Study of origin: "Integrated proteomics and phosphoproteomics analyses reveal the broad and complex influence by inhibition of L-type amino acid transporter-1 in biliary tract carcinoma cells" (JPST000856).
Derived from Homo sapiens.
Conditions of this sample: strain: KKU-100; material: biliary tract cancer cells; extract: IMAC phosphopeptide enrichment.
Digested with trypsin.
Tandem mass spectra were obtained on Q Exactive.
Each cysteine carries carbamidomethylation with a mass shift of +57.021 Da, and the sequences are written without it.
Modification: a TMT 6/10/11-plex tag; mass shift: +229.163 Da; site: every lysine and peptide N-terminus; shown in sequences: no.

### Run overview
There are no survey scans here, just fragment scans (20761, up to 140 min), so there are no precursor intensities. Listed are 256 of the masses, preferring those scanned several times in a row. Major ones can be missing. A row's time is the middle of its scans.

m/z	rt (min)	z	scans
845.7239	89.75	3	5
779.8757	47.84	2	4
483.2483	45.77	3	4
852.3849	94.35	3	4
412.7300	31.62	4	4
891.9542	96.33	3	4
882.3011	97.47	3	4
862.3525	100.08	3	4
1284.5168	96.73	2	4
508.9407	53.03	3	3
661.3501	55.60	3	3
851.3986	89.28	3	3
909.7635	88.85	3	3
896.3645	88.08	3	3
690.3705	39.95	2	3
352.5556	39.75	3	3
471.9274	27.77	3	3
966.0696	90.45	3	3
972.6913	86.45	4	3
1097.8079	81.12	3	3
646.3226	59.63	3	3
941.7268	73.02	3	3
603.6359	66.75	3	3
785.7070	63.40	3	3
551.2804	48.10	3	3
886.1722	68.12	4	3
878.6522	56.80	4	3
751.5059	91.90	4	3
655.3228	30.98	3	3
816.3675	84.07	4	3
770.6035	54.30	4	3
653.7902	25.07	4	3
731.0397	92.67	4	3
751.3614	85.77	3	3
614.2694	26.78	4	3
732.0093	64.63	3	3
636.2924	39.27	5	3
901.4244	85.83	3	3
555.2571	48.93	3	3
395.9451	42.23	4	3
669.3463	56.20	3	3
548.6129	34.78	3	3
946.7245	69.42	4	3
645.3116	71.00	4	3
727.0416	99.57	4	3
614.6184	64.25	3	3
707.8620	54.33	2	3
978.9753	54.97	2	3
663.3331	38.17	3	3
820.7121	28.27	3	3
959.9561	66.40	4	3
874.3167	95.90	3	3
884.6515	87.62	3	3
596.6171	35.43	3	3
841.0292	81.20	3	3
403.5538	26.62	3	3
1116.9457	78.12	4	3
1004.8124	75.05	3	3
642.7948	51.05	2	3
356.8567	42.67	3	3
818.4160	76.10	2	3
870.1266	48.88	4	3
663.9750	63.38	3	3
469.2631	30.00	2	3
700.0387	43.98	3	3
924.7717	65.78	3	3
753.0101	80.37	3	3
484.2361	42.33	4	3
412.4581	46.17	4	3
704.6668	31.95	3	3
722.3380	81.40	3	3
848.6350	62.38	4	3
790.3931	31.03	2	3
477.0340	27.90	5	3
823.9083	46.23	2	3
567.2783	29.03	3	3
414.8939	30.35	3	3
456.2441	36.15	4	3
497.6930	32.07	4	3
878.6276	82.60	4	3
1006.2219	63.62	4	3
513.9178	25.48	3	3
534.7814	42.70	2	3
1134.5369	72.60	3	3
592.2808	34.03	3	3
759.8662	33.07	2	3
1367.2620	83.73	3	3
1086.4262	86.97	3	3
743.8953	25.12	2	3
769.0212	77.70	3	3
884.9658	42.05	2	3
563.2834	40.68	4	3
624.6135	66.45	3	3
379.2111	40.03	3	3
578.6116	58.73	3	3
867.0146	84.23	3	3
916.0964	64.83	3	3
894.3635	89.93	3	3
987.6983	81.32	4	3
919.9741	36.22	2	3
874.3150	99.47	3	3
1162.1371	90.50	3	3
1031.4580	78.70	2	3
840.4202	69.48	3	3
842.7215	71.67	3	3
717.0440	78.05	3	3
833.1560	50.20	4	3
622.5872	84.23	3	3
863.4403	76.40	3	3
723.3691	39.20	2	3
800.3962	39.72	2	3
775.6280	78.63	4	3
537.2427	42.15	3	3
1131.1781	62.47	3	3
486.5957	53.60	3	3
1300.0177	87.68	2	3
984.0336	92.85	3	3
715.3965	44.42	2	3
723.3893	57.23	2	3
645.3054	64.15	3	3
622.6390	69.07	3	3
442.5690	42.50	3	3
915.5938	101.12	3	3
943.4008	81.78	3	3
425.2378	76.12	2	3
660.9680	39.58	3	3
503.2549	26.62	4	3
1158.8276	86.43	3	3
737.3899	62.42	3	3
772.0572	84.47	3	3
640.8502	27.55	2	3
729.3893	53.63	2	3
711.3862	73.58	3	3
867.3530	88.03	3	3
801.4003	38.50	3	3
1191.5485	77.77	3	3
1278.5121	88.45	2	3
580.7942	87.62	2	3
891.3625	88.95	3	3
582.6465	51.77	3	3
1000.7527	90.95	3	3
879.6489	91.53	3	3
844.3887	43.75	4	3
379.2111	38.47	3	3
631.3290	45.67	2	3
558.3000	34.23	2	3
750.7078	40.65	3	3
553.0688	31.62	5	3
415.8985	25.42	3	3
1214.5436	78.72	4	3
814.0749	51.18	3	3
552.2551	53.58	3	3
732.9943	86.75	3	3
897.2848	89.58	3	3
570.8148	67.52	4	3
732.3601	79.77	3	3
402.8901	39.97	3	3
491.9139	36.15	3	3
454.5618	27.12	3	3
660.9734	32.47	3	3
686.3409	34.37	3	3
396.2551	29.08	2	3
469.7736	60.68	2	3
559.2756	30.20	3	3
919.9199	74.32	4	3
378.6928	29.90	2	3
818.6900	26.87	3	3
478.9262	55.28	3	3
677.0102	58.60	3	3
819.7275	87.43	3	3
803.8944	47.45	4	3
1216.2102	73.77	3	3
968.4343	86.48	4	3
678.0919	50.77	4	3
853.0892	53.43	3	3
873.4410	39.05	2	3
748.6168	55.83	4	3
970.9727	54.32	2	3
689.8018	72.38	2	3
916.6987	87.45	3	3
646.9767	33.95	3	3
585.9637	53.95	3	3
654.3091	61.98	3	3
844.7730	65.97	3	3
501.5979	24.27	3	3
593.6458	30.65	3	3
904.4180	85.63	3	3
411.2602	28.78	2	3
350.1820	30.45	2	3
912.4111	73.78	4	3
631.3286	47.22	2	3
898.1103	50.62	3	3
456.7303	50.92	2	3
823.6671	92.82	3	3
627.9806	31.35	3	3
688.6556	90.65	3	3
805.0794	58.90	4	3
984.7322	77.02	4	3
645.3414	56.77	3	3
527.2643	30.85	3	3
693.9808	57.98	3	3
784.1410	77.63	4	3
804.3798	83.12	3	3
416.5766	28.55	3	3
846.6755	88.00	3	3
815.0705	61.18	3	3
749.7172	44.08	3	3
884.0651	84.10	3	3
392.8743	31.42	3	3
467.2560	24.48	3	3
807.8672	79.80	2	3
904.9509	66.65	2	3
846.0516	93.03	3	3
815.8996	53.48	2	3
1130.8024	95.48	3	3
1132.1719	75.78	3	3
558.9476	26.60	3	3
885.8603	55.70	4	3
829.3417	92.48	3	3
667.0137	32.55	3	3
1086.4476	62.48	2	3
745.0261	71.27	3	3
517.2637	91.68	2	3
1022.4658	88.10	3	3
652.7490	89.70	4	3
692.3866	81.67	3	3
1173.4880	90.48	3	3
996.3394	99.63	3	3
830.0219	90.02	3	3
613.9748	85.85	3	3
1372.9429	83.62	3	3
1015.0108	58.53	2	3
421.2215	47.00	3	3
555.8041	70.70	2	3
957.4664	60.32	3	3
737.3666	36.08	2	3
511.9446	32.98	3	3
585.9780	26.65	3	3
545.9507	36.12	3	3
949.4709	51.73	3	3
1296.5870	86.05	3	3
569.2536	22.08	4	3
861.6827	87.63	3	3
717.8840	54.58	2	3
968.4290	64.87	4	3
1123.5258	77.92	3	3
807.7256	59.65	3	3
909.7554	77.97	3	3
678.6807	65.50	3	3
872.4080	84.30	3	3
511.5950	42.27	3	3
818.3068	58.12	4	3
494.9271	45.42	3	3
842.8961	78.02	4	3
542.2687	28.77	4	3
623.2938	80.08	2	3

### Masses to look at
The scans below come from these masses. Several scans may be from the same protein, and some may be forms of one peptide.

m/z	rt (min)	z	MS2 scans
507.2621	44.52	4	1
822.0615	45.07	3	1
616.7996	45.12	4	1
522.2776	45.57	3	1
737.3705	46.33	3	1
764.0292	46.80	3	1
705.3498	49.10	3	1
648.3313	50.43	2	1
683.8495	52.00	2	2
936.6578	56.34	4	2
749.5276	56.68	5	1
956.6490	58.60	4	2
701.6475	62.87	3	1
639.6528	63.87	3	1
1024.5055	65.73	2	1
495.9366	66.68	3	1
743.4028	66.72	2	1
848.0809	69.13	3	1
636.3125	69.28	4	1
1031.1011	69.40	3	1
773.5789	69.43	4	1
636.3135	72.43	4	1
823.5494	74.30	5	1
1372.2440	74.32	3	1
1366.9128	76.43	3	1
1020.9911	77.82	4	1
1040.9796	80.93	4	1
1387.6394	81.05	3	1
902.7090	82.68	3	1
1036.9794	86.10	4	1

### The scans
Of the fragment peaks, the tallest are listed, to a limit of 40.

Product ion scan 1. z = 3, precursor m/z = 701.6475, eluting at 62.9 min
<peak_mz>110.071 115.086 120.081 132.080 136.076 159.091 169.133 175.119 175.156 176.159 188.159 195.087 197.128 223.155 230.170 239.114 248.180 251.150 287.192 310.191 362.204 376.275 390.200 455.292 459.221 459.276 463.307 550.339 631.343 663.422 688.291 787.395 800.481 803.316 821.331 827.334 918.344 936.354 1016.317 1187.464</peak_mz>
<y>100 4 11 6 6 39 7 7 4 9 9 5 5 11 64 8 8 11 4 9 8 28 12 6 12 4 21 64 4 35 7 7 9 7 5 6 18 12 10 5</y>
Putative peptide: CS[Phospho]GGDDDWTHLSSK (prob. 95%)
Peak assignments: Imm-H 110.071, tag ion 230.170, y3 550.339, Imm-W 159.091, y4 663.422, y1 376.275, y2 463.307, b7-H3PO4 918.344, b1 390.200, b2-H3PO4 459.221, y2-H2O^2+ 223.155, internal HL 251.150, b7 1016.317, y5 800.481, internal TH 239.114, a1 362.204, b6-H3PO4 803.316, b5-H3PO4 688.291

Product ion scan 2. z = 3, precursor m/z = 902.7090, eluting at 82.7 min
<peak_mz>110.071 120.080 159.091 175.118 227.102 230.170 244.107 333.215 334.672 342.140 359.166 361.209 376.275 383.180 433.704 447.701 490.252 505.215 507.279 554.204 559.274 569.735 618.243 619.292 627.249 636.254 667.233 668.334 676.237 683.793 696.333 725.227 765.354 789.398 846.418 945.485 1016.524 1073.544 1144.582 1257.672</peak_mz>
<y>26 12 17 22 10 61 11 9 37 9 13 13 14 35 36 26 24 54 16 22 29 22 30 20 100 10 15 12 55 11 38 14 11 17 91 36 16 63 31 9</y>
Putative peptide: MES[Phospho]HS[Phospho]EDEDLAGAVGGLGWNSR (prob. 99%)
Peak assignments: y8 846.418, y11 1073.544, tag ion 230.170, b9-H3PO4^2+ 676.237, b4-H3PO4 696.333, y9 945.485, y12 1144.582, b3-H3PO4 559.274, Imm-H 110.071, b2 490.252, y1 175.118, b7-H3PO4^2+ 554.204, y5 619.292, Imm-W 159.091, y7 789.398, y10 1016.524, b9^2+ 725.227, y3-NH3 359.166, b1 361.209, internal GW 244.107, y13 1257.672, a1 333.215

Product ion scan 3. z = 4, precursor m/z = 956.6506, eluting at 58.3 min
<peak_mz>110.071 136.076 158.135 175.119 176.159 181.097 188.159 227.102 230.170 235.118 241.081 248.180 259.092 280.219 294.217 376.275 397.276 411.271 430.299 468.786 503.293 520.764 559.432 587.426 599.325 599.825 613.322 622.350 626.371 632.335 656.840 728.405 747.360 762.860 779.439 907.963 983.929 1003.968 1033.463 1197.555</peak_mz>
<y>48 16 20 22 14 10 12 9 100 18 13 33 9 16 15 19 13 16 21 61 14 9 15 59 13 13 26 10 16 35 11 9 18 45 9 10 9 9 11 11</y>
Putative peptide: KPHDCESS[Phospho]T[Phospho]VS[Phospho]EEDYFSSHRDELQSR (prob. 65%) / KPHDCES[Phospho]ST[Phospho]VS[Phospho]EEDYFSSHRDELQSR (prob. 15%) / KPHDCES[Phospho]S[Phospho]TVS[Phospho]EEDYFSSHRDELQSR (prob. 15%)
Peak assignments (first sequence): tag ion 230.170, b4^2+ 468.786, b1 587.426, Imm-H 110.071, y12^2+ 762.860, y5 632.335, b6^2+ 613.322, y1 175.119, internal PH 235.118, y6 747.360, Imm-Y 136.076, b3^2+ 411.271, b1^2+ 294.217, a1 559.432, y4 503.293, internal EE-H2O 241.081, b7^2+ 656.840, y10-NH3 1197.555, y17-H3PO4^2+ 1033.463, y16-H3PO4^2+ 983.929, internal EE 259.092, y8^2+ 520.764

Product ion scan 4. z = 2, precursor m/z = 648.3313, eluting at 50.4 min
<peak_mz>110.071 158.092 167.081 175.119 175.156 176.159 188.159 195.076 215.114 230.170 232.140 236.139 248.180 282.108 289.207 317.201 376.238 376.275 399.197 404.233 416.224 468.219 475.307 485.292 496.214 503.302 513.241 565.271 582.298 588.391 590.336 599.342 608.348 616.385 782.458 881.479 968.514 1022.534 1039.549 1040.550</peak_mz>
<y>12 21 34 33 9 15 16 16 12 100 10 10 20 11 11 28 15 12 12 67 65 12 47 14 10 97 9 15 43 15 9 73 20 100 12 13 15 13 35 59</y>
Putative peptide: SSVLPS[Phospho]PSGR (prob. 99%)
Peak assignments: b4 616.385, tag ion 230.170, b3 503.302, precursor-H3PO4^2+ 599.342, b2 404.233, y4 416.224, a3 475.307, y6-H3PO4 582.298, y1 175.119, b1 317.201, y1-NH3 158.092, a4 588.391, a2 376.238, b3-H2O 485.292, y9-H3PO4 881.479, b6-H3PO4 782.458, y4-NH3 399.197, y2-NH3 215.114, a1 289.207, y2 232.140

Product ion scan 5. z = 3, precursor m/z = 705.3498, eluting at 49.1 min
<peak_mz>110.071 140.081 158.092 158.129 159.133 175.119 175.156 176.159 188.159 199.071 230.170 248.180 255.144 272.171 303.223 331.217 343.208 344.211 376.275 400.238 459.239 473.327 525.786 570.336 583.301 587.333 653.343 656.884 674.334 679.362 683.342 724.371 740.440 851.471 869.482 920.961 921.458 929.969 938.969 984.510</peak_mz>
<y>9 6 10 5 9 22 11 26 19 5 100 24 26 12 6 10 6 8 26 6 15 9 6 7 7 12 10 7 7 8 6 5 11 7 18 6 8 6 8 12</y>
Putative peptide: TS[Phospho]CKDDEAVVQAPR (prob. 95%)
Peak assignments: tag ion 230.170, y2-NH3 255.144, y1 175.119, y8 869.482, y9 984.510, y2 272.171, y7 740.440, b1 331.217, y1-NH3 158.092, y5 570.336, y8-H2O 851.471, b8-H3PO4^2+ 674.334, b2-H3PO4 400.238, a1 303.223, y3 343.208

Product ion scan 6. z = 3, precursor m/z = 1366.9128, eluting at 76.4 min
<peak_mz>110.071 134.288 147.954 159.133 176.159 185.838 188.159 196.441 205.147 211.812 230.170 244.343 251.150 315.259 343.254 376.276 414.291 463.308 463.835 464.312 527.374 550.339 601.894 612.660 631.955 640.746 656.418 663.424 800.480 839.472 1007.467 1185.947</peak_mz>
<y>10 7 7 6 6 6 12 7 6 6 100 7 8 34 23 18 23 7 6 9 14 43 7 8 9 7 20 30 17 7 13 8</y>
Putative peptide: IALES[Phospho]EGRPEEQMESDNCSGGDDDWT[Phospho]HLSSK via the M+1 peak (prob. 20%) / IALES[Phospho]EGRPEEQMESDNCS[Phospho]GGDDDWTHLSSK via the M+1 peak (prob. 15%) / IALES[Phospho]EGRPEEQMES[Phospho]DNCSGGDDDWTHLSSK via the M+1 peak (prob. 15%) / IALESEGRPEEQMES[Phospho]DNCSGGDDDWT[Phospho]HLSSK via the M+1 peak (prob. 15%)
Peak assignments (first sequence): tag ion 230.170, y3 550.339, a1 315.259, y4 663.424, b1 343.254, b2 414.291, b4 656.418, y1 376.276, y5 800.480, b3 527.374, Imm-H 110.071, internal HL 251.150, y2 463.308

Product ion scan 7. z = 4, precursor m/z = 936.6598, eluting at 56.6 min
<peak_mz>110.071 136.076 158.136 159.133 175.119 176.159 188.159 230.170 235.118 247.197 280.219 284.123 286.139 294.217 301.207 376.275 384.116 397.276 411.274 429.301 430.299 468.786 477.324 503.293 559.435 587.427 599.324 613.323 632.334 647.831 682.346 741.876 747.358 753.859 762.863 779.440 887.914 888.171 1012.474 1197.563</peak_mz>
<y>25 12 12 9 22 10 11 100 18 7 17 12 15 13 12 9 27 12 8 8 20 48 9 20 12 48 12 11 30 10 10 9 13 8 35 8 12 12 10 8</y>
Putative peptide: KPHDCES[Phospho]STVS[Phospho]EEDYFSSHRDELQSR (prob. 30%) / KPHDCES[Phospho]S[Phospho]TVSEEDYFSSHRDELQSR (prob. 15%) / KPHDCESS[Phospho]TVS[Phospho]EEDYFSSHRDELQSR (prob. 10%) / KPHDCESST[Phospho]VS[Phospho]EEDYFSSHRDELQSR (prob. 10%)
Peak assignments (first sequence): tag ion 230.170, b4^2+ 468.786, b1 587.427, y12^2+ 762.863, y5 632.334, Imm-H 110.071, y1 175.119, y4 503.293, internal PH 235.118, b1^2+ 294.217, y6 747.358, Imm-Y 136.076, a1 559.435, b6^2+ 613.323, b7-H3PO4^2+ 647.831, b9-H3PO4^2+ 741.876, b3^2+ 411.274, y12-H2O^2+ 753.859, y10-NH3 1197.563

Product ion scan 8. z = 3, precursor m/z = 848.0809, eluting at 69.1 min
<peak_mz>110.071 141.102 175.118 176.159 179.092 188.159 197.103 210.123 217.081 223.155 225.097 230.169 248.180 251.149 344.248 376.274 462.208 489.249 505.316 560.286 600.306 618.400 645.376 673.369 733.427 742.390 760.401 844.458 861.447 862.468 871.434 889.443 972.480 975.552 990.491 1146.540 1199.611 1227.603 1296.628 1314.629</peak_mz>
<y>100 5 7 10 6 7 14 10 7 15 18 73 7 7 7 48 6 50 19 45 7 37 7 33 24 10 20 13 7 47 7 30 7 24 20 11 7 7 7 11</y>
Putative peptide: GSDALSETSSVS[Phospho]HIEDLEK (prob. 40%) / GSDALSETSS[Phospho]VSHIEDLEK (prob. 40%) / GSDALSETS[Phospho]SVSHIEDLEK (prob. 20%)
Peak assignments (first sequence): Imm-H 110.071, tag ion 230.169, b3 489.249, y1 376.274, y5 862.468, b4 560.286, y3 618.400, b5 673.369, b7 889.443, y6 975.552, y4 733.427, b8 990.491, b6 760.401, y2 505.316, internal HI-CO 223.155, y5-H2O 844.458, b10-H2O 1146.540, b6-H2O 742.390, a7 861.447, b8-H2O 972.480, b7-H2O 871.434, internal HI 251.149, a5 645.376, internal SE 217.081

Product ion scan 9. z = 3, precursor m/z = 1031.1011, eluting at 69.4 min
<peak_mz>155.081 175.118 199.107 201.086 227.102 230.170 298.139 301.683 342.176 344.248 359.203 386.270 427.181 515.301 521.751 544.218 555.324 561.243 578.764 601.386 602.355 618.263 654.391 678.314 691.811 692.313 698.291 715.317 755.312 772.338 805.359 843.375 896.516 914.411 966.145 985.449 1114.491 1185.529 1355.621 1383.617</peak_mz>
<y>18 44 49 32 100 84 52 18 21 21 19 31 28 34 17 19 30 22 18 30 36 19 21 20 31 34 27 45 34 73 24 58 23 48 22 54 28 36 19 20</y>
Putative peptide: RFS[Phospho]FCCSPEPEAEAEAAAGPGPCER (prob. 75%) / RFSFCCS[Phospho]PEPEAEAEAAAGPGPCER (prob. 20%)
Peak assignments (first sequence): internal PE 227.102, tag ion 230.170, y7 772.338, y8 843.375, y10 985.449, internal PEA 298.139, internal PE-CO 199.107, y9 914.411, y6 715.317, y1 175.118, b3-H3PO4 602.355, y12 1185.529, y7-NH3 755.312, b9-H3PO4^2+ M+1 692.313, internal EA 201.086, b9-H3PO4^2+ 691.811, b1 386.270, y11 1114.491, internal EPEA 427.181, y6-NH3 698.291, y4 561.243, y5 618.263, y4-NH3 544.218, b7-H3PO4^2+ 578.764, b3-H3PO4^2+ 301.683, internal GP 155.081

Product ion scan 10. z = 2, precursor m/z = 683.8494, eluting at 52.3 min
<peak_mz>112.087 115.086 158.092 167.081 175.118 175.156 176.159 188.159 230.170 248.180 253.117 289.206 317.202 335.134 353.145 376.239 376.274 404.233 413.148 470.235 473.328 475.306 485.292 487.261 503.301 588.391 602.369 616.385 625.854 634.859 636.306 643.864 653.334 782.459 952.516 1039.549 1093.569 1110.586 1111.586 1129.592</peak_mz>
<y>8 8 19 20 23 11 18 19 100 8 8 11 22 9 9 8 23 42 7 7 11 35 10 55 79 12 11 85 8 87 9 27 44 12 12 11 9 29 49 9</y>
Putative peptide: SSVLPS[Phospho]PSAGR (prob. 99%)
Peak assignments: tag ion 230.170, precursor-H3PO4^2+ 634.859, b4 616.385, b3 503.301, y5 487.261, y7-H3PO4 653.334, b2 404.233, a3 475.306, y1 175.118, b1 317.202, y1-NH3 158.092, y10-H3PO4 952.516, a4 588.391, b6-H3PO4 782.459, a1 289.206, b3-H2O 485.292, a2 376.239, Imm-R-NH3 112.087, y5-NH3 470.235

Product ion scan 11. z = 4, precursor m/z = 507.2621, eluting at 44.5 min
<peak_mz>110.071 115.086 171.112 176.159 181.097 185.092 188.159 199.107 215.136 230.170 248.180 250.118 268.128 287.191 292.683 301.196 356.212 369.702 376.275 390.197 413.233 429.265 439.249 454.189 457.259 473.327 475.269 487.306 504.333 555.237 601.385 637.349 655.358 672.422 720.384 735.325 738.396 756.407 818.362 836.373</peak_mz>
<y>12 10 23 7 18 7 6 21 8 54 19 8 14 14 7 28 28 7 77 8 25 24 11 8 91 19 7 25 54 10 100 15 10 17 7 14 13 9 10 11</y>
Putative peptide: GS[Phospho]TPTTPTSSQAPQK (prob. 90%) / GST[Phospho]PTTPTSSQAPQK (prob. 5%)
Peak assignments (first sequence): y3 601.385, b3-H3PO4 457.259, y1 376.275, y2 504.333, tag ion 230.170, y3^2+ 301.196, b2-H3PO4 356.212, y2-NH3 487.306, internal TP-CO 171.112, internal TP 199.107, internal TP-H2O 181.097, y4 672.422, y10^2+ 637.349, b5-H2O 735.325, b1 287.191, b6-H2O 836.373, b3 555.237, b5-H3PO4 655.358, b6-H3PO4 756.407, b2 454.189, y3-NH3^2+ 292.683

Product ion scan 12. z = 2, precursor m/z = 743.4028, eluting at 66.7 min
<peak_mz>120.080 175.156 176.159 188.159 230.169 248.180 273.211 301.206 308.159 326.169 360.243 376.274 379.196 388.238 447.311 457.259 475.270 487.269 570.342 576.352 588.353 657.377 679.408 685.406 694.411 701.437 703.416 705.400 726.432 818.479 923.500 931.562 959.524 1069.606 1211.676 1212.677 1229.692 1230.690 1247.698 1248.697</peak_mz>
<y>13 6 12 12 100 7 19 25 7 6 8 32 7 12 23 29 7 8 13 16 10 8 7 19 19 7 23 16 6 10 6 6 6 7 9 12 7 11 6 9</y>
Putative peptide: ASS[Phospho]LIEEAK (prob. 98%)
Peak assignments: tag ion 230.169, y1 376.274, b3-H3PO4 457.259, b1 301.206, y2 447.311, precursor-H3PO4^2+ 694.411, a1 273.211, y4 705.400, y3 576.352, b4-H3PO4 570.342, b2 388.238, y5 818.479, a2 360.243, y6 931.562

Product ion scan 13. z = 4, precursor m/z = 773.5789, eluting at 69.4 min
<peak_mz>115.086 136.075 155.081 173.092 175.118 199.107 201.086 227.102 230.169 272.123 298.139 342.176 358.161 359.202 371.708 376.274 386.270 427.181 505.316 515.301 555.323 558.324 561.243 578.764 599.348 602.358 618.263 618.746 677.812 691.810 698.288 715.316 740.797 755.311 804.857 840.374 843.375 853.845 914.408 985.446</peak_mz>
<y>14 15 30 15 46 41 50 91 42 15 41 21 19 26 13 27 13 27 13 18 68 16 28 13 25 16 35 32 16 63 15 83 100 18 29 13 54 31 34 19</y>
Putative peptide: RFSFCCS[Phospho]PEPEAEAEAAAGPGPCER (prob. 65%) / RFS[Phospho]FCCSPEPEAEAEAAAGPGPCER (prob. 30%)
Peak assignments (first sequence): b9^2+ 740.797, internal PE 227.102, y6 715.316, b9-H3PO4^2+ 691.810, y8 843.375, internal EA 201.086, y1 175.118, tag ion 230.169, internal PE-CO 199.107, internal PEA 298.139, y5 618.263, y9 914.408, b7-H2O^2+ 618.746, b11^2+ 853.845, internal GP 155.081, b11-H3PO4^2+ 804.857, y4 561.243, internal EPEA 427.181, y6^2+ 358.161, y10 985.446, y7-NH3 755.311, b3-H2O 602.358, y4-H2O^2+ 272.123, internal EA-CO 173.092, y6-NH3 698.288, b12-H3PO4^2+ 840.374, b1 386.270, b7-H3PO4^2+ 578.764

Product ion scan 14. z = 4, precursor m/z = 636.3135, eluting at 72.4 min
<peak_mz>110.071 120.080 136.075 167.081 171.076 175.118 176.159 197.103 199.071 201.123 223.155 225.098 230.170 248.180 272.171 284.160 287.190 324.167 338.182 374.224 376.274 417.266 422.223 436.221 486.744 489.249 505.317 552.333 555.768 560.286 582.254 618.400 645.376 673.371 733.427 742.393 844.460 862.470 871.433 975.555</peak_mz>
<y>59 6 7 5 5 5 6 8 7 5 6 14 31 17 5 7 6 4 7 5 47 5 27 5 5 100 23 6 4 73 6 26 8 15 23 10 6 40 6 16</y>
Putative peptide: GSDALS[Phospho]ETSSVSHIEDLEK (prob. 85%) / GSDALSET[Phospho]SSVSHIEDLEK (prob. 5%)
Peak assignments (first sequence): b3 489.249, b4 560.286, Imm-H 110.071, y1 376.274, y5 862.470, tag ion 230.170, y3 618.400, y4 733.427, y2 505.317, y6 975.555, b5 673.371, internal SH 225.098, b6-H3PO4 742.393, internal SH-CO 197.103, a5 645.376, internal SHI 338.182, y5-H2O 844.460, b7-H3PO4 871.433, b1 287.190, b2 374.224, internal VSH 324.167

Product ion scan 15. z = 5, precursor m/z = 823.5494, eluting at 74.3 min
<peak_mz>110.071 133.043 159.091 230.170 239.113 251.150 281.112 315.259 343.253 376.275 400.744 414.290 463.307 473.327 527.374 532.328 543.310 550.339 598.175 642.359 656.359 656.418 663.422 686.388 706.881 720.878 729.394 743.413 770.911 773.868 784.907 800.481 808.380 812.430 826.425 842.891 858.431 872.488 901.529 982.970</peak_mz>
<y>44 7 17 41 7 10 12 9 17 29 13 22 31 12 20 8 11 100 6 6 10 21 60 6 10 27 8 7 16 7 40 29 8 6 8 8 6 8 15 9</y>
Relative to scan 1, the neutral mass is about 2010.79 Da heavier. The peaks in common include scan 1's y1, y2, y3, y4 and y5.
Putative peptide: IALESEGRPEEQM[Oxidation]ES[Phospho]DNCS[Phospho]GGDDDWTHLSSK (prob. 99%)
Peak assignments: y3 550.339, y4 663.422, Imm-H 110.071, tag ion 230.170, b12^2+ 784.907, y2 463.307, y1 376.275, y5 800.481, b11^2+ 720.878, b2 414.290, b4 656.418, b3 527.374, Imm-W 159.091, b1 343.253, y6 901.529, y5^2+ 400.744, b8^2+ 543.310, b10^2+ 656.359, internal HL 251.150, a1 315.259, y13-H3PO4^2+ 808.380, b6 872.488, y3-H2O 532.328, Imm-C(cam) 133.043, y12^2+ 773.868, internal TH 239.113, b13^2+ 858.431

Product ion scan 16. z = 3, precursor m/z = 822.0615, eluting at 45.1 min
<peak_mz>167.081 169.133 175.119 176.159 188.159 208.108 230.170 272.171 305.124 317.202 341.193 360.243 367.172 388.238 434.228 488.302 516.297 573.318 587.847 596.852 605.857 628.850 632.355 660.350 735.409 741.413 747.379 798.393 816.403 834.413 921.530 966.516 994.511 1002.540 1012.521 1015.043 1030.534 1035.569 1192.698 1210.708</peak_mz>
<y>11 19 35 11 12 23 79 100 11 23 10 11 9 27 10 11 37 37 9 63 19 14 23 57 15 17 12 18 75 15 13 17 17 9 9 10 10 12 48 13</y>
Putative peptide: SAQGSSSPVPS[Phospho]M[Oxidation]VQKS[Phospho]PR (prob. 75%) / SAQGSSS[Phospho]PVPSM[Oxidation]VQKS[Phospho]PR (prob. 20%)
Peak assignments (first sequence): y2 272.171, tag ion 230.170, b7-H2O 816.403, b5 660.350, b3 516.297, b4 573.318, y1 175.119, b2 388.238, a5 632.355, b1 317.202, b7 834.413, b6 747.379, a2 360.243, a3 488.302, y3-H3PO4 341.193, b9 1030.534, a9 1002.540, b9-H2O 1012.521

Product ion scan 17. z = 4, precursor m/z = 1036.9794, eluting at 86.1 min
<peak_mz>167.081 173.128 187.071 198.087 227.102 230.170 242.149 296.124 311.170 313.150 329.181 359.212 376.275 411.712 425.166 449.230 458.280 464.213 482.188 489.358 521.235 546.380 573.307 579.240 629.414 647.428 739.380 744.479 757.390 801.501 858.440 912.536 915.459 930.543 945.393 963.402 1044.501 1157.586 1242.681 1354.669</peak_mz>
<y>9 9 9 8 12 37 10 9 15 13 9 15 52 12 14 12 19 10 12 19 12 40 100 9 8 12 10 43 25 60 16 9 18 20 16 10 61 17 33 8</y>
Putative peptide: EVDPSTGELQS[Phospho]LQMPES[Phospho]EGPSSLDPSQEGPTGLK (prob. 20%) / EVDPSTGELQS[Phospho]LQMPESEGPS[Phospho]SLDPSQEGPTGLK (prob. 20%) / EVDPSTGELQS[Phospho]LQMPESEGPSS[Phospho]LDPSQEGPTGLK (prob. 20%) / EVDPSTGELQSLQMPES[Phospho]EGPS[Phospho]SLDPSQEGPTGLK (prob. 10%)
Peak assignments (first sequence): b3 573.307, b8 1044.501, y6 801.501, y1 376.275, y5 744.479, y3 546.380, tag ion 230.170, y10 1242.681, b5 757.390, y7 930.543, y2 489.358, b2 458.280, b7 915.459, b9 1157.586, b6 858.440, b1 359.212, internal PSQ 313.150, internal PE 227.102, y4 647.428, internal LQ 242.149, b5-H2O 739.380, y7-H2O 912.536, internal GE 187.071, b11-H3PO4 1354.669, y4-H2O 629.414

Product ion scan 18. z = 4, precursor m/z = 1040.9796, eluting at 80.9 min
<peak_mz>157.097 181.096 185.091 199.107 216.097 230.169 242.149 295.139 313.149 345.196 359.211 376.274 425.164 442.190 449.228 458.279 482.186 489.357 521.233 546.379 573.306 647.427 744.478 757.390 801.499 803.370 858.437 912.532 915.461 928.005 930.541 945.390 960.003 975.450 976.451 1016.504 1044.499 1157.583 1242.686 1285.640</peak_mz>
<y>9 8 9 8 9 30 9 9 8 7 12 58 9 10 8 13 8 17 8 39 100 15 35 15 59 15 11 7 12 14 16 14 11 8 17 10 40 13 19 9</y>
Putative peptide: EVDPSTGELQS[Phospho]LQM[Oxidation]PES[Phospho]EGPSSLDPSQEGPTGLK (prob. 20%) / EVDPSTGELQS[Phospho]LQM[Oxidation]PESEGPS[Phospho]SLDPSQEGPTGLK (prob. 20%) / EVDPSTGELQS[Phospho]LQM[Oxidation]PESEGPSS[Phospho]LDPSQEGPTGLK (prob. 20%) / EVDPSTGELQSLQM[Oxidation]PES[Phospho]EGPS[Phospho]SLDPSQEGPTGLK (prob. 10%)
Peak assignments (first sequence): b3 573.306, y6 801.499, y1 376.274, b8 1044.499, y3 546.379, y5 744.478, tag ion 230.169, y10 1242.686, y2 489.357, y7 930.541, b5 757.390, y4 647.427, b2 458.279, b9 1157.583, b1 359.211, b7 915.461, b6 858.437, a8 1016.504, internal PSQE 442.190, b10 1285.640, internal PS 185.091, internal PSQ-H2O 295.139, internal PS-CO 157.097, internal SQ 216.097, internal LQ 242.149, internal PT-H2O 181.096, internal PT 199.107, internal PSQ 313.149, y7-H2O 912.532

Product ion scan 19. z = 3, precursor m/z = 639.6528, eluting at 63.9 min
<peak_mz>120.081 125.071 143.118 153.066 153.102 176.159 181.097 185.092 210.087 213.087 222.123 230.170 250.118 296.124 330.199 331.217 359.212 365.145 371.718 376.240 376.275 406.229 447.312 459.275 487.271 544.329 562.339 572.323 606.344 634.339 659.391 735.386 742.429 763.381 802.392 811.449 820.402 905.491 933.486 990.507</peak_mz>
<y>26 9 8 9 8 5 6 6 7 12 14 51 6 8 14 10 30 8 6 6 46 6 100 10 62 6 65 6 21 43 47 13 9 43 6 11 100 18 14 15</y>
Putative peptide: EQFEGLGST[Phospho]PDAK (prob. 95%)
Peak assignments: y2 447.312, b5 820.402, y3 562.339, b2 487.271, tag ion 230.170, y4 659.391, y1 376.275, b4 763.381, b3 634.339, b1 359.212, Imm-F 120.081, a3 606.344, a6 905.491, b7 990.507, b6 933.486, y4^2+ 330.199, a4 735.386, internal PD 213.087, a2 459.275, a1 331.217, y5-H3PO4 742.429, y3-H2O 544.329, internal PD-CO 185.092, y5-H3PO4^2+ 371.718, b5-H2O 802.392

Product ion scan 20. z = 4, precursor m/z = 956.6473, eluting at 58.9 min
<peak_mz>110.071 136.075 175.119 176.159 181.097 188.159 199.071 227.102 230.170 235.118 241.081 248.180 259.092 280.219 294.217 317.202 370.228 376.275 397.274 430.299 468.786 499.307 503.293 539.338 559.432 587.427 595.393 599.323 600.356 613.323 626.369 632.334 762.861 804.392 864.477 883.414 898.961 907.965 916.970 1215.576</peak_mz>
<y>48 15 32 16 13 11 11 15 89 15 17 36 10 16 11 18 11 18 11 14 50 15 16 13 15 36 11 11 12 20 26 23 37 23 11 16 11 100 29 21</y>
Putative peptide: KPHDCES[Phospho]S[Phospho]TVS[Phospho]EEDYFSSHRDELQSR (prob. 20%) / KPHDCESS[Phospho]T[Phospho]VS[Phospho]EEDYFSSHRDELQSR (prob. 15%) / KPHDCES[Phospho]S[Phospho]T[Phospho]VSEEDYFSSHRDELQSR (prob. 15%) / KPHDCES[Phospho]ST[Phospho]VS[Phospho]EEDYFSSHRDELQSR (prob. 15%)
Peak assignments (first sequence): tag ion 230.170, b4^2+ 468.786, Imm-H 110.071, y12^2+ 762.861, b1 587.427, y1 175.119, y5 632.334, b6^2+ 613.323, y4 503.293, a1 559.432, Imm-Y 136.075, b1^2+ 294.217

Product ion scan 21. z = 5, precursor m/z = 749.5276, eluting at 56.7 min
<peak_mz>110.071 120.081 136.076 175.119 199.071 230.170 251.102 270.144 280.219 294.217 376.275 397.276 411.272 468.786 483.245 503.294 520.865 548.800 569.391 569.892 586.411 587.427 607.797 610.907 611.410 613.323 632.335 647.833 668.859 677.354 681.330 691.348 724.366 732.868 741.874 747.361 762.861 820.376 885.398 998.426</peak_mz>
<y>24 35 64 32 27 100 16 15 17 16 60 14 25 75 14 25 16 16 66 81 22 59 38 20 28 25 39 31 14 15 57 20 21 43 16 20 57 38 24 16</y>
Putative peptide: KPHDCES[Phospho]STVS[Phospho]EEDYFSSHRDELQSR (prob. 40%) / KPHDCESS[Phospho]TVS[Phospho]EEDYFSSHRDELQSR (prob. 20%) / KPHDCES[Phospho]ST[Phospho]VSEEDYFSSHRDELQSR (prob. 10%) / KPHDCES[Phospho]S[Phospho]TVSEEDYFSSHRDELQSR (prob. 10%)
Peak assignments (first sequence): tag ion 230.170, b4^2+ 468.786, Imm-Y 136.076, b1 587.427, y12^2+ 762.861, y11^2+ 681.330, y5 632.335, y10^2+ 607.797, y13^2+ 820.376, Imm-F 120.081, y1 175.119, b7-H3PO4^2+ 647.833, b3^2+ 411.272, y4 503.294, b6^2+ 613.323, Imm-H 110.071, y6 747.361, b8-H3PO4^2+ 691.348, b5^2+ 548.800, b1^2+ 294.217, b9-H3PO4^2+ 741.874

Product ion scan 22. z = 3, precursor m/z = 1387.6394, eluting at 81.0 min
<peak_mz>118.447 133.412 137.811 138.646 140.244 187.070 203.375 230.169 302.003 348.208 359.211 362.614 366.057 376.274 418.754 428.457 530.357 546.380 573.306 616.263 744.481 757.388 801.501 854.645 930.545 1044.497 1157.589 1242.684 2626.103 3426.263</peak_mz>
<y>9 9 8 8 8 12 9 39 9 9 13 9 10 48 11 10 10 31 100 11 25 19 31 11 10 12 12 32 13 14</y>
Putative peptide: EVDPSTGELQS[Phospho]LQM[Oxidation]PESEGPSS[Phospho]LDPSQEGPTGLK (prob. 20%) / EVDPSTGELQS[Phospho]LQM[Oxidation]PESEGPS[Phospho]SLDPSQEGPTGLK (prob. 20%) / EVDPSTGELQS[Phospho]LQM[Oxidation]PES[Phospho]EGPSSLDPSQEGPTGLK (prob. 20%) / EVDPSTGELQSLQM[Oxidation]PES[Phospho]EGPSS[Phospho]LDPSQEGPTGLK (prob. 10%)
Peak assignments (first sequence): b3 573.306, y1 376.274, tag ion 230.169, y10 1242.684, y6 801.501, y3 546.380, y5 744.481, b5 757.388, b1 359.211, b9 1157.589, b8 1044.497, internal GE 187.070, y7 930.545

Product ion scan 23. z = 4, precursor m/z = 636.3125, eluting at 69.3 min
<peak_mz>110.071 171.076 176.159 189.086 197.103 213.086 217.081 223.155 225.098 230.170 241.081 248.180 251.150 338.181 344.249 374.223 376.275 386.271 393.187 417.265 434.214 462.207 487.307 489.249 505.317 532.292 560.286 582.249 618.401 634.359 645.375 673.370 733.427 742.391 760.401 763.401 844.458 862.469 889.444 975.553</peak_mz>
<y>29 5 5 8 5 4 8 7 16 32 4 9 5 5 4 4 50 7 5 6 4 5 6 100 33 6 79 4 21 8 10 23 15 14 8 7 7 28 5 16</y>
Putative peptide: GSDALSETSS[Phospho]VSHIEDLEK (prob. 30%) / GSDALSETS[Phospho]SVSHIEDLEK (prob. 25%) / GSDALSETSSVS[Phospho]HIEDLEK (prob. 25%) / GSDALSET[Phospho]SSVSHIEDLEK (prob. 20%)
Peak assignments (first sequence): b3 489.249, b4 560.286, y1 376.275, y2 505.317, tag ion 230.170, Imm-H 110.071, y5 862.469, b5 673.370, y3 618.401, y6 975.553, internal SH 225.098, y4 733.427, b6-H2O 742.391, a5 645.375, b6 760.401, internal TS 189.086, internal SE 217.081, internal HI-CO 223.155, y5-H2O 844.458, a4 532.292, y2-H2O 487.307, internal SHI 338.181, internal SH-CO 197.103, b7 889.444, internal TS-H2O 171.076, internal HI 251.150, b2 374.223

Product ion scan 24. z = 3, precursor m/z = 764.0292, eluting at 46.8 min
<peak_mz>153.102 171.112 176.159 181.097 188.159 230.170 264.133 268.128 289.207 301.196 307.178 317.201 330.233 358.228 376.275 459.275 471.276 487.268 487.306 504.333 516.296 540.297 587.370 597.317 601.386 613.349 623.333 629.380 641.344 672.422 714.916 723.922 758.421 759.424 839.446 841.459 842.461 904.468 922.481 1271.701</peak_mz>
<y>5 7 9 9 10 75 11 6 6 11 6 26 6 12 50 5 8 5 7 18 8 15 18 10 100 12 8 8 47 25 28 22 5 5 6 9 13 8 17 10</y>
Putative peptide: SPGST[Phospho]PTT[Phospho]PTSSQAPQK (prob. 30%) / SPGS[Phospho]TPTT[Phospho]PTSSQAPQK (prob. 30%) / SPGST[Phospho]PTTPTS[Phospho]SQAPQK (prob. 5%) / SPGS[Phospho]TPTTPTS[Phospho]SQAPQK (prob. 5%)
Peak assignments (first sequence): y3 601.386, tag ion 230.170, y1 376.275, b5-H3PO4 641.344, b1 317.201, y4 672.422, y2 504.333, b4-H2O 540.297, y3^2+ 301.196, b3 471.276, y2-NH3 487.306, a1 289.207, b7-H3PO4 839.446

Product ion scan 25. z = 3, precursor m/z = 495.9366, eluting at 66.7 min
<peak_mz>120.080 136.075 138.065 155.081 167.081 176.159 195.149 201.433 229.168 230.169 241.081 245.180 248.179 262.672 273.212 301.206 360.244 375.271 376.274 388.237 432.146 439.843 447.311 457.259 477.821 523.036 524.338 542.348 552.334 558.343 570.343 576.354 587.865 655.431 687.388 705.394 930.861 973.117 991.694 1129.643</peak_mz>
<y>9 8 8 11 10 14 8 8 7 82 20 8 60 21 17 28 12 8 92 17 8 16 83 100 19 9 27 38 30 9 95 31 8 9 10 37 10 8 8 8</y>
The same neutral mass as scan 12, at another charge and at about the same time. The peaks in common include scan 12's b1, b2, y1, y2, y3 and y4.
Putative peptide: ASS[Phospho]LIEEAK (prob. 99%)
Peak assignments: b3-H3PO4 457.259, b4-H3PO4 570.343, y1 376.274, y2 447.311, tag ion 230.169, y4 705.394, y3 576.354, b1 301.206, b2 388.237, a1 273.212, a2 360.244, y4-H2O 687.388, y3-H2O 558.343

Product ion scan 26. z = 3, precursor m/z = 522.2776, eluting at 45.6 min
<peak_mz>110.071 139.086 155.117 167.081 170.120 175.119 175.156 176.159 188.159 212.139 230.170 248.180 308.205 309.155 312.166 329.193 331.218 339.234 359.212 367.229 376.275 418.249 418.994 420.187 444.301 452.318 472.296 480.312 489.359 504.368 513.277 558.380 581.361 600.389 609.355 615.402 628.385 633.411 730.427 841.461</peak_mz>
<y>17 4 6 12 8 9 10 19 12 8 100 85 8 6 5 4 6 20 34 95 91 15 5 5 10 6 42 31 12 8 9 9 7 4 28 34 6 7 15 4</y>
Putative peptide: HLEQN[Deamidated]GS[Phospho]LK (prob. 90%)
Peak assignments: tag ion 230.170, b1 367.229, y1 376.275, y4-H3PO4 615.402, b2 480.312, b3 609.355, a1 339.234, Imm-H 110.071, y5-H3PO4 730.427, y2 489.359, y3-H3PO4 558.380, y4-H3PO4^2+ 308.205, a3 581.361, a2 452.318

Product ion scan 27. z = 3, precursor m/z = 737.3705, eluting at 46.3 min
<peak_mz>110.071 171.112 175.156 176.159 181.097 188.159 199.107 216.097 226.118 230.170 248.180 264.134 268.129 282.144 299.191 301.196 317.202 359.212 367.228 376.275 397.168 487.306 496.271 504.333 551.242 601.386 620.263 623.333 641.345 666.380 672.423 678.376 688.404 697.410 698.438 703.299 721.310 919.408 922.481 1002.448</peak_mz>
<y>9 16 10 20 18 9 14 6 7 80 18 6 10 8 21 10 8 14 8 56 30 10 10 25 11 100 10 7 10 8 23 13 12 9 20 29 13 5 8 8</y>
Compared with scan 11, this peptide measures about 184.07 Da heavier. Recurring here: scan 11's y1, y2, y3, y3^2+ and y4.
Putative peptide: S[Phospho]PGSTPTTPTSSQAPQK (prob. 90%)
Peak assignments: y3 601.386, tag ion 230.170, y1 376.275, b1 397.168, y2 504.333, y4 672.423, internal TP-H2O 181.097, internal TP-CO 171.112, internal TP 199.107, b5-H2O 721.310, b3 551.242, b5-H3PO4 641.345, y2-NH3 487.306, y3^2+ 301.196, b4-H2O 620.263, internal PQ 226.118, internal SQ 216.097, b7-H2O 919.408

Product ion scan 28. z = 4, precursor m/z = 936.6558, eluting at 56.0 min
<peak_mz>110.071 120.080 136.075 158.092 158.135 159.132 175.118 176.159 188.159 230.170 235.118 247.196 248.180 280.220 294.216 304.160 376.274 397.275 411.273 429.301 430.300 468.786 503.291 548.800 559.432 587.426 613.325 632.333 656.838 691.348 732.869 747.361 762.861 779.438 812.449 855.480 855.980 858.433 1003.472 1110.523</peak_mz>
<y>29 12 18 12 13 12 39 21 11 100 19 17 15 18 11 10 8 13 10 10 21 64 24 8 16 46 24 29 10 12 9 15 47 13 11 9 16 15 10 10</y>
Putative peptide: KPHDCESS[Phospho]TVS[Phospho]EEDYFSSHRDELQSR (prob. 35%) / KPHDCESS[Phospho]T[Phospho]VSEEDYFSSHRDELQSR (prob. 30%) / KPHDCESST[Phospho]VS[Phospho]EEDYFSSHRDELQSR (prob. 10%) / KPHDCES[Phospho]STVS[Phospho]EEDYFSSHRDELQSR (prob. 5%)
Peak assignments (first sequence): tag ion 230.170, b4^2+ 468.786, y12^2+ 762.861, b1 587.426, y1 175.118, y5 632.333, Imm-H 110.071, y4 503.291, b6^2+ 613.325, internal PH 235.118, Imm-Y 136.075, a1 559.432, y6 747.361, Imm-F 120.080, y1-NH3 158.092, b8-H3PO4^2+ 691.348, b1^2+ 294.216, b3^2+ 411.273, b7^2+ 656.838, y9-NH3 1110.523, b5^2+ 548.800

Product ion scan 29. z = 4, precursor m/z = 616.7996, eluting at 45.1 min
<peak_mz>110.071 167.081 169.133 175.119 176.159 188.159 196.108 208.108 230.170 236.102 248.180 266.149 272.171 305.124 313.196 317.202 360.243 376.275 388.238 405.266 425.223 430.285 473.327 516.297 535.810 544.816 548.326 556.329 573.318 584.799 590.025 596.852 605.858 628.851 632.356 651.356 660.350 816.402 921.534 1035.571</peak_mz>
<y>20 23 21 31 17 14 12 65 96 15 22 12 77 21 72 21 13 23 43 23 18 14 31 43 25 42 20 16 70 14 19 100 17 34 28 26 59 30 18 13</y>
Putative peptide: SAQGSSS[Phospho]PVPSM[Oxidation]VQKS[Phospho]PR (prob. 75%) / SAQGSS[Phospho]SPVPSM[Oxidation]VQKS[Phospho]PR (prob. 10%) / SAQGSSS[Phospho]PVPS[Phospho]M[Oxidation]VQKSPR (prob. 5%)
Peak assignments (first sequence): tag ion 230.170, y2 272.171, b4 573.318, b5 660.350, b3 516.297, b2 388.238, y9-H3PO4^2+ 628.851, y1 175.119, b7-H3PO4 816.402, a5 632.356, b1 317.202, a2 360.243, y4^3+ 266.149

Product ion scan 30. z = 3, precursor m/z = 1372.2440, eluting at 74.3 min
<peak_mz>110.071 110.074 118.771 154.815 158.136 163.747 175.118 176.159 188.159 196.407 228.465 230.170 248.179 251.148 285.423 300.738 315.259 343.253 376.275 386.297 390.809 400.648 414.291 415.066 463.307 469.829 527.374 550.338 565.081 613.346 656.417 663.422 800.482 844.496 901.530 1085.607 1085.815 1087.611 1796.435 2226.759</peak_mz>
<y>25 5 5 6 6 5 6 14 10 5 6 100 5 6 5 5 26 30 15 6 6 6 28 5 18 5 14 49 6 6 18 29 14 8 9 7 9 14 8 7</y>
Putative peptide: IALESEGRPEEQM[Oxidation]ES[Phospho]DNCS[Phospho]GGDDDWTHLSSK via the M+1 peak (prob. 65%) / IALES[Phospho]EGRPEEQM[Oxidation]ESDNCS[Phospho]GGDDDWTHLSSK via the M+1 peak (prob. 5%) / IALES[Phospho]EGRPEEQM[Oxidation]ES[Phospho]DNCSGGDDDWTHLSSK via the M+1 peak (prob. 5%) / IALESEGRPEEQM[Oxidation]ES[Phospho]DN[Deamidated]CS[Phospho]GGDDDWTHLSSK (prob. 5%)
Peak assignments (first sequence): tag ion 230.170, y3 550.338, b1 343.253, y4 663.422, b2 414.291, a1 315.259, Imm-H 110.071, y2 463.307, b4 656.417, y1 376.275, b3 527.374, y5 800.482, y7 1087.611, y6 901.530, b8 1085.607, internal HL 251.148, a2 386.297

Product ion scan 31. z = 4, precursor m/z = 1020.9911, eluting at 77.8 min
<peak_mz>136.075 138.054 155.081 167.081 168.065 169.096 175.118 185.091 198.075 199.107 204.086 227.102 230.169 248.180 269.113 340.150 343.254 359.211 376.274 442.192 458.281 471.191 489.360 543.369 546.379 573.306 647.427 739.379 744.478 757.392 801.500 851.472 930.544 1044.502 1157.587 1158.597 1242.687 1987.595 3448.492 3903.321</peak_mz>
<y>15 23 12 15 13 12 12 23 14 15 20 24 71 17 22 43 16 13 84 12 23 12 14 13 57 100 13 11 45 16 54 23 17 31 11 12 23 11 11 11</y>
Putative peptide: EVDPSTGELQS[Phospho]LQM[Oxidation]PESEGPSSLDPSQEGPTGLK (prob. 35%) / EVDPSTGELQSLQM[Oxidation]PES[Phospho]EGPSSLDPSQEGPTGLK (prob. 15%) / EVDPSTGELQSLQM[Oxidation]PESEGPS[Phospho]SLDPSQEGPTGLK (prob. 15%) / EVDPSTGELQSLQM[Oxidation]PESEGPSS[Phospho]LDPSQEGPTGLK (prob. 15%)
Peak assignments (first sequence): b3 573.306, y1 376.274, tag ion 230.169, y3 546.379, y6 801.500, y5 744.478, b8 1044.502, internal PE 227.102, internal PS 185.091, b2 458.281, y10 1242.687, y7 930.544, b5 757.392, internal PT 199.107, internal PS-H2O 167.081, y2 489.360, y4 647.427, b1 359.211, b9 M+1 1158.597, internal PSQE 442.192, internal GP 155.081, b9 1157.587, b5-H2O 739.379

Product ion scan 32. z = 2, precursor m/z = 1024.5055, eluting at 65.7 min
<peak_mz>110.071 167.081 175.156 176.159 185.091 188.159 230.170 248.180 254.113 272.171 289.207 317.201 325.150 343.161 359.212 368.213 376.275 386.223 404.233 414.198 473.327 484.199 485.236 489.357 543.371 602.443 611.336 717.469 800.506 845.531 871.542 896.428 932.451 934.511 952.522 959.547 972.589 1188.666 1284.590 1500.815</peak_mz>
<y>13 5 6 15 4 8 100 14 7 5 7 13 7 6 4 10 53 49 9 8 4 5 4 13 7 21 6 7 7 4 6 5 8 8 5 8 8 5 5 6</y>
Putative peptide: SS[Phospho]PQSTDTAM[Oxidation]DLLK (prob. 75%) / SSPQSTDT[Phospho]AM[Oxidation]DLLK (prob. 20%)
Peak assignments (first sequence): tag ion 230.170, y1 376.275, b2-H3PO4 386.223, y3 602.443, b1 317.201, y2 489.357, internal PQST 414.198, y7-CH4SO 972.589, y4 717.469, y5-CH4SO 800.506, a1 289.207, y12-CH4SO 1500.815, y6-CH4SO 871.542, b4-H3PO4 611.336, b2 484.199, y9-CH4SO 1188.666

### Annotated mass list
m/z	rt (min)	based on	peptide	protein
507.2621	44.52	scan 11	GS[Phospho]TPTTPTSSQAPQK (site uncertain)	NUP214
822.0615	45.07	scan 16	SAQGSSSPVPS[Phospho]M[Oxidation]VQKS[Phospho]PR (site uncertain)	NUP214
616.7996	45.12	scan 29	SAQGSSS[Phospho]PVPSM[Oxidation]VQKS[Phospho]PR (site uncertain)	NUP214
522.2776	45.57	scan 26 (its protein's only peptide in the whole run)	HLEQN[Deamidated]GS[Phospho]LK	RNF169 (rests on one peptide)
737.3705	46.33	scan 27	S[Phospho]PGSTPTTPTSSQAPQK	NUP214
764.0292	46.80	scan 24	SPGST[Phospho]PTT[Phospho]PTSSQAPQK (only a guess)	NUP214, if the peptide is right
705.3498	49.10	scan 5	TS[Phospho]CKDDEAVVQAPR	NUP214
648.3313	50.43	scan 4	SSVLPS[Phospho]PSGR	NUP214
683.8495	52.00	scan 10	SSVLPS[Phospho]PSAGR	a variant or close relative of NUP214
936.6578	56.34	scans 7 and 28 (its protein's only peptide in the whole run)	KPHDCESS[Phospho]TVS[Phospho]EEDYFSSHRDELQSR (only a guess)	FAM83D, if the peptide is right (rests on one peptide)
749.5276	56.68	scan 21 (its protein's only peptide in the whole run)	KPHDCES[Phospho]STVS[Phospho]EEDYFSSHRDELQSR (site uncertain)	FAM83D (rests on one peptide)
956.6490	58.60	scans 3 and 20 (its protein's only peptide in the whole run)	KPHDCESS[Phospho]T[Phospho]VS[Phospho]EEDYFSSHRDELQSR (site uncertain)	FAM83D (rests on one peptide)
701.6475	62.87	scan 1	CS[Phospho]GGDDDWTHLSSK	SQSTM1
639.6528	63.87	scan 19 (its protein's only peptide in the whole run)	EQFEGLGST[Phospho]PDAK	RNF169 (rests on one peptide)
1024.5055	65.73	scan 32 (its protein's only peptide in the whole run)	SS[Phospho]PQSTDTAM[Oxidation]DLLK (site uncertain)	HMGXB4 (rests on one peptide)
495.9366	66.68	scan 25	ASS[Phospho]LIEEAK	TLN1 (or a close relative)
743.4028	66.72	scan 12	ASS[Phospho]LIEEAK	TLN1 (or a close relative)
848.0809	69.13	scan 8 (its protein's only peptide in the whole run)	GSDALSETSSVS[Phospho]HIEDLEK (site uncertain)	PDXDC1 (rests on one peptide)
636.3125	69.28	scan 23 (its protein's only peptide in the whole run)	GSDALSETSS[Phospho]VSHIEDLEK (site uncertain)	PDXDC1 (rests on one peptide)
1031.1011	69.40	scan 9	RFS[Phospho]FCCSPEPEAEAEAAAGPGPCER (site uncertain)	SQSTM1
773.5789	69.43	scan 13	RFSFCCS[Phospho]PEPEAEAEAAAGPGPCER (site uncertain)	SQSTM1
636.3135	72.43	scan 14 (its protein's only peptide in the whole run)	GSDALS[Phospho]ETSSVSHIEDLEK (site uncertain)	PDXDC1 (rests on one peptide)
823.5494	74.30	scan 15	IALESEGRPEEQM[Oxidation]ES[Phospho]DNCS[Phospho]GGDDDWTHLSSK	SQSTM1
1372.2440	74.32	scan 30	IALESEGRPEEQM[Oxidation]ES[Phospho]DNCS[Phospho]GGDDDWTHLSSK via the M+1 peak (modification uncertain)	SQSTM1
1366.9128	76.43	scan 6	IALES[Phospho]EGRPEEQMESDNCSGGDDDWT[Phospho]HLSSK via the M+1 peak (only a guess)	SQSTM1, if the peptide is right
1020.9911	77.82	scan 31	EVDPSTGELQS[Phospho]LQM[Oxidation]PESEGPSSLDPSQEGPTGLK (site uncertain)	SQSTM1
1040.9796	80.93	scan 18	EVDPSTGELQS[Phospho]LQM[Oxidation]PES[Phospho]EGPSSLDPSQEGPTGLK (only a guess)	SQSTM1, if the peptide is right
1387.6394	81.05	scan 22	EVDPSTGELQS[Phospho]LQM[Oxidation]PESEGPSS[Phospho]LDPSQEGPTGLK (only a guess)	SQSTM1, if the peptide is right
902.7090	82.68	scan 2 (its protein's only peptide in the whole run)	MES[Phospho]HS[Phospho]EDEDLAGAVGGLGWNSR	HEXIM2 (rests on one peptide)
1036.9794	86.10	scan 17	EVDPSTGELQS[Phospho]LQMPES[Phospho]EGPSSLDPSQEGPTGLK (only a guess)	SQSTM1, if the peptide is right

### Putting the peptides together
- Scans 1, 9, 13, 15, 30 and 31: 4 peptides of Sequestosome-1 (SQSTM1, Q13501). These scans cover residues 22-46 and 314-378 of its 440 residues. Scans 6, 17, 18 and 22 may belong here too.
- Scans 4, 5, 10, 11, 16, 27 and 29: 6 peptides of Nuclear pore complex protein Nup214 (NUP214, P35658) or of its close relatives. Scan 24 may belong here too.
- Scans 19 and 26: 2 peptides of E3 ubiquitin-protein ligase RNF169 (RNF169, Q8NCN4). These scans cover residues 546-558 and 630-638 of its 708 residues.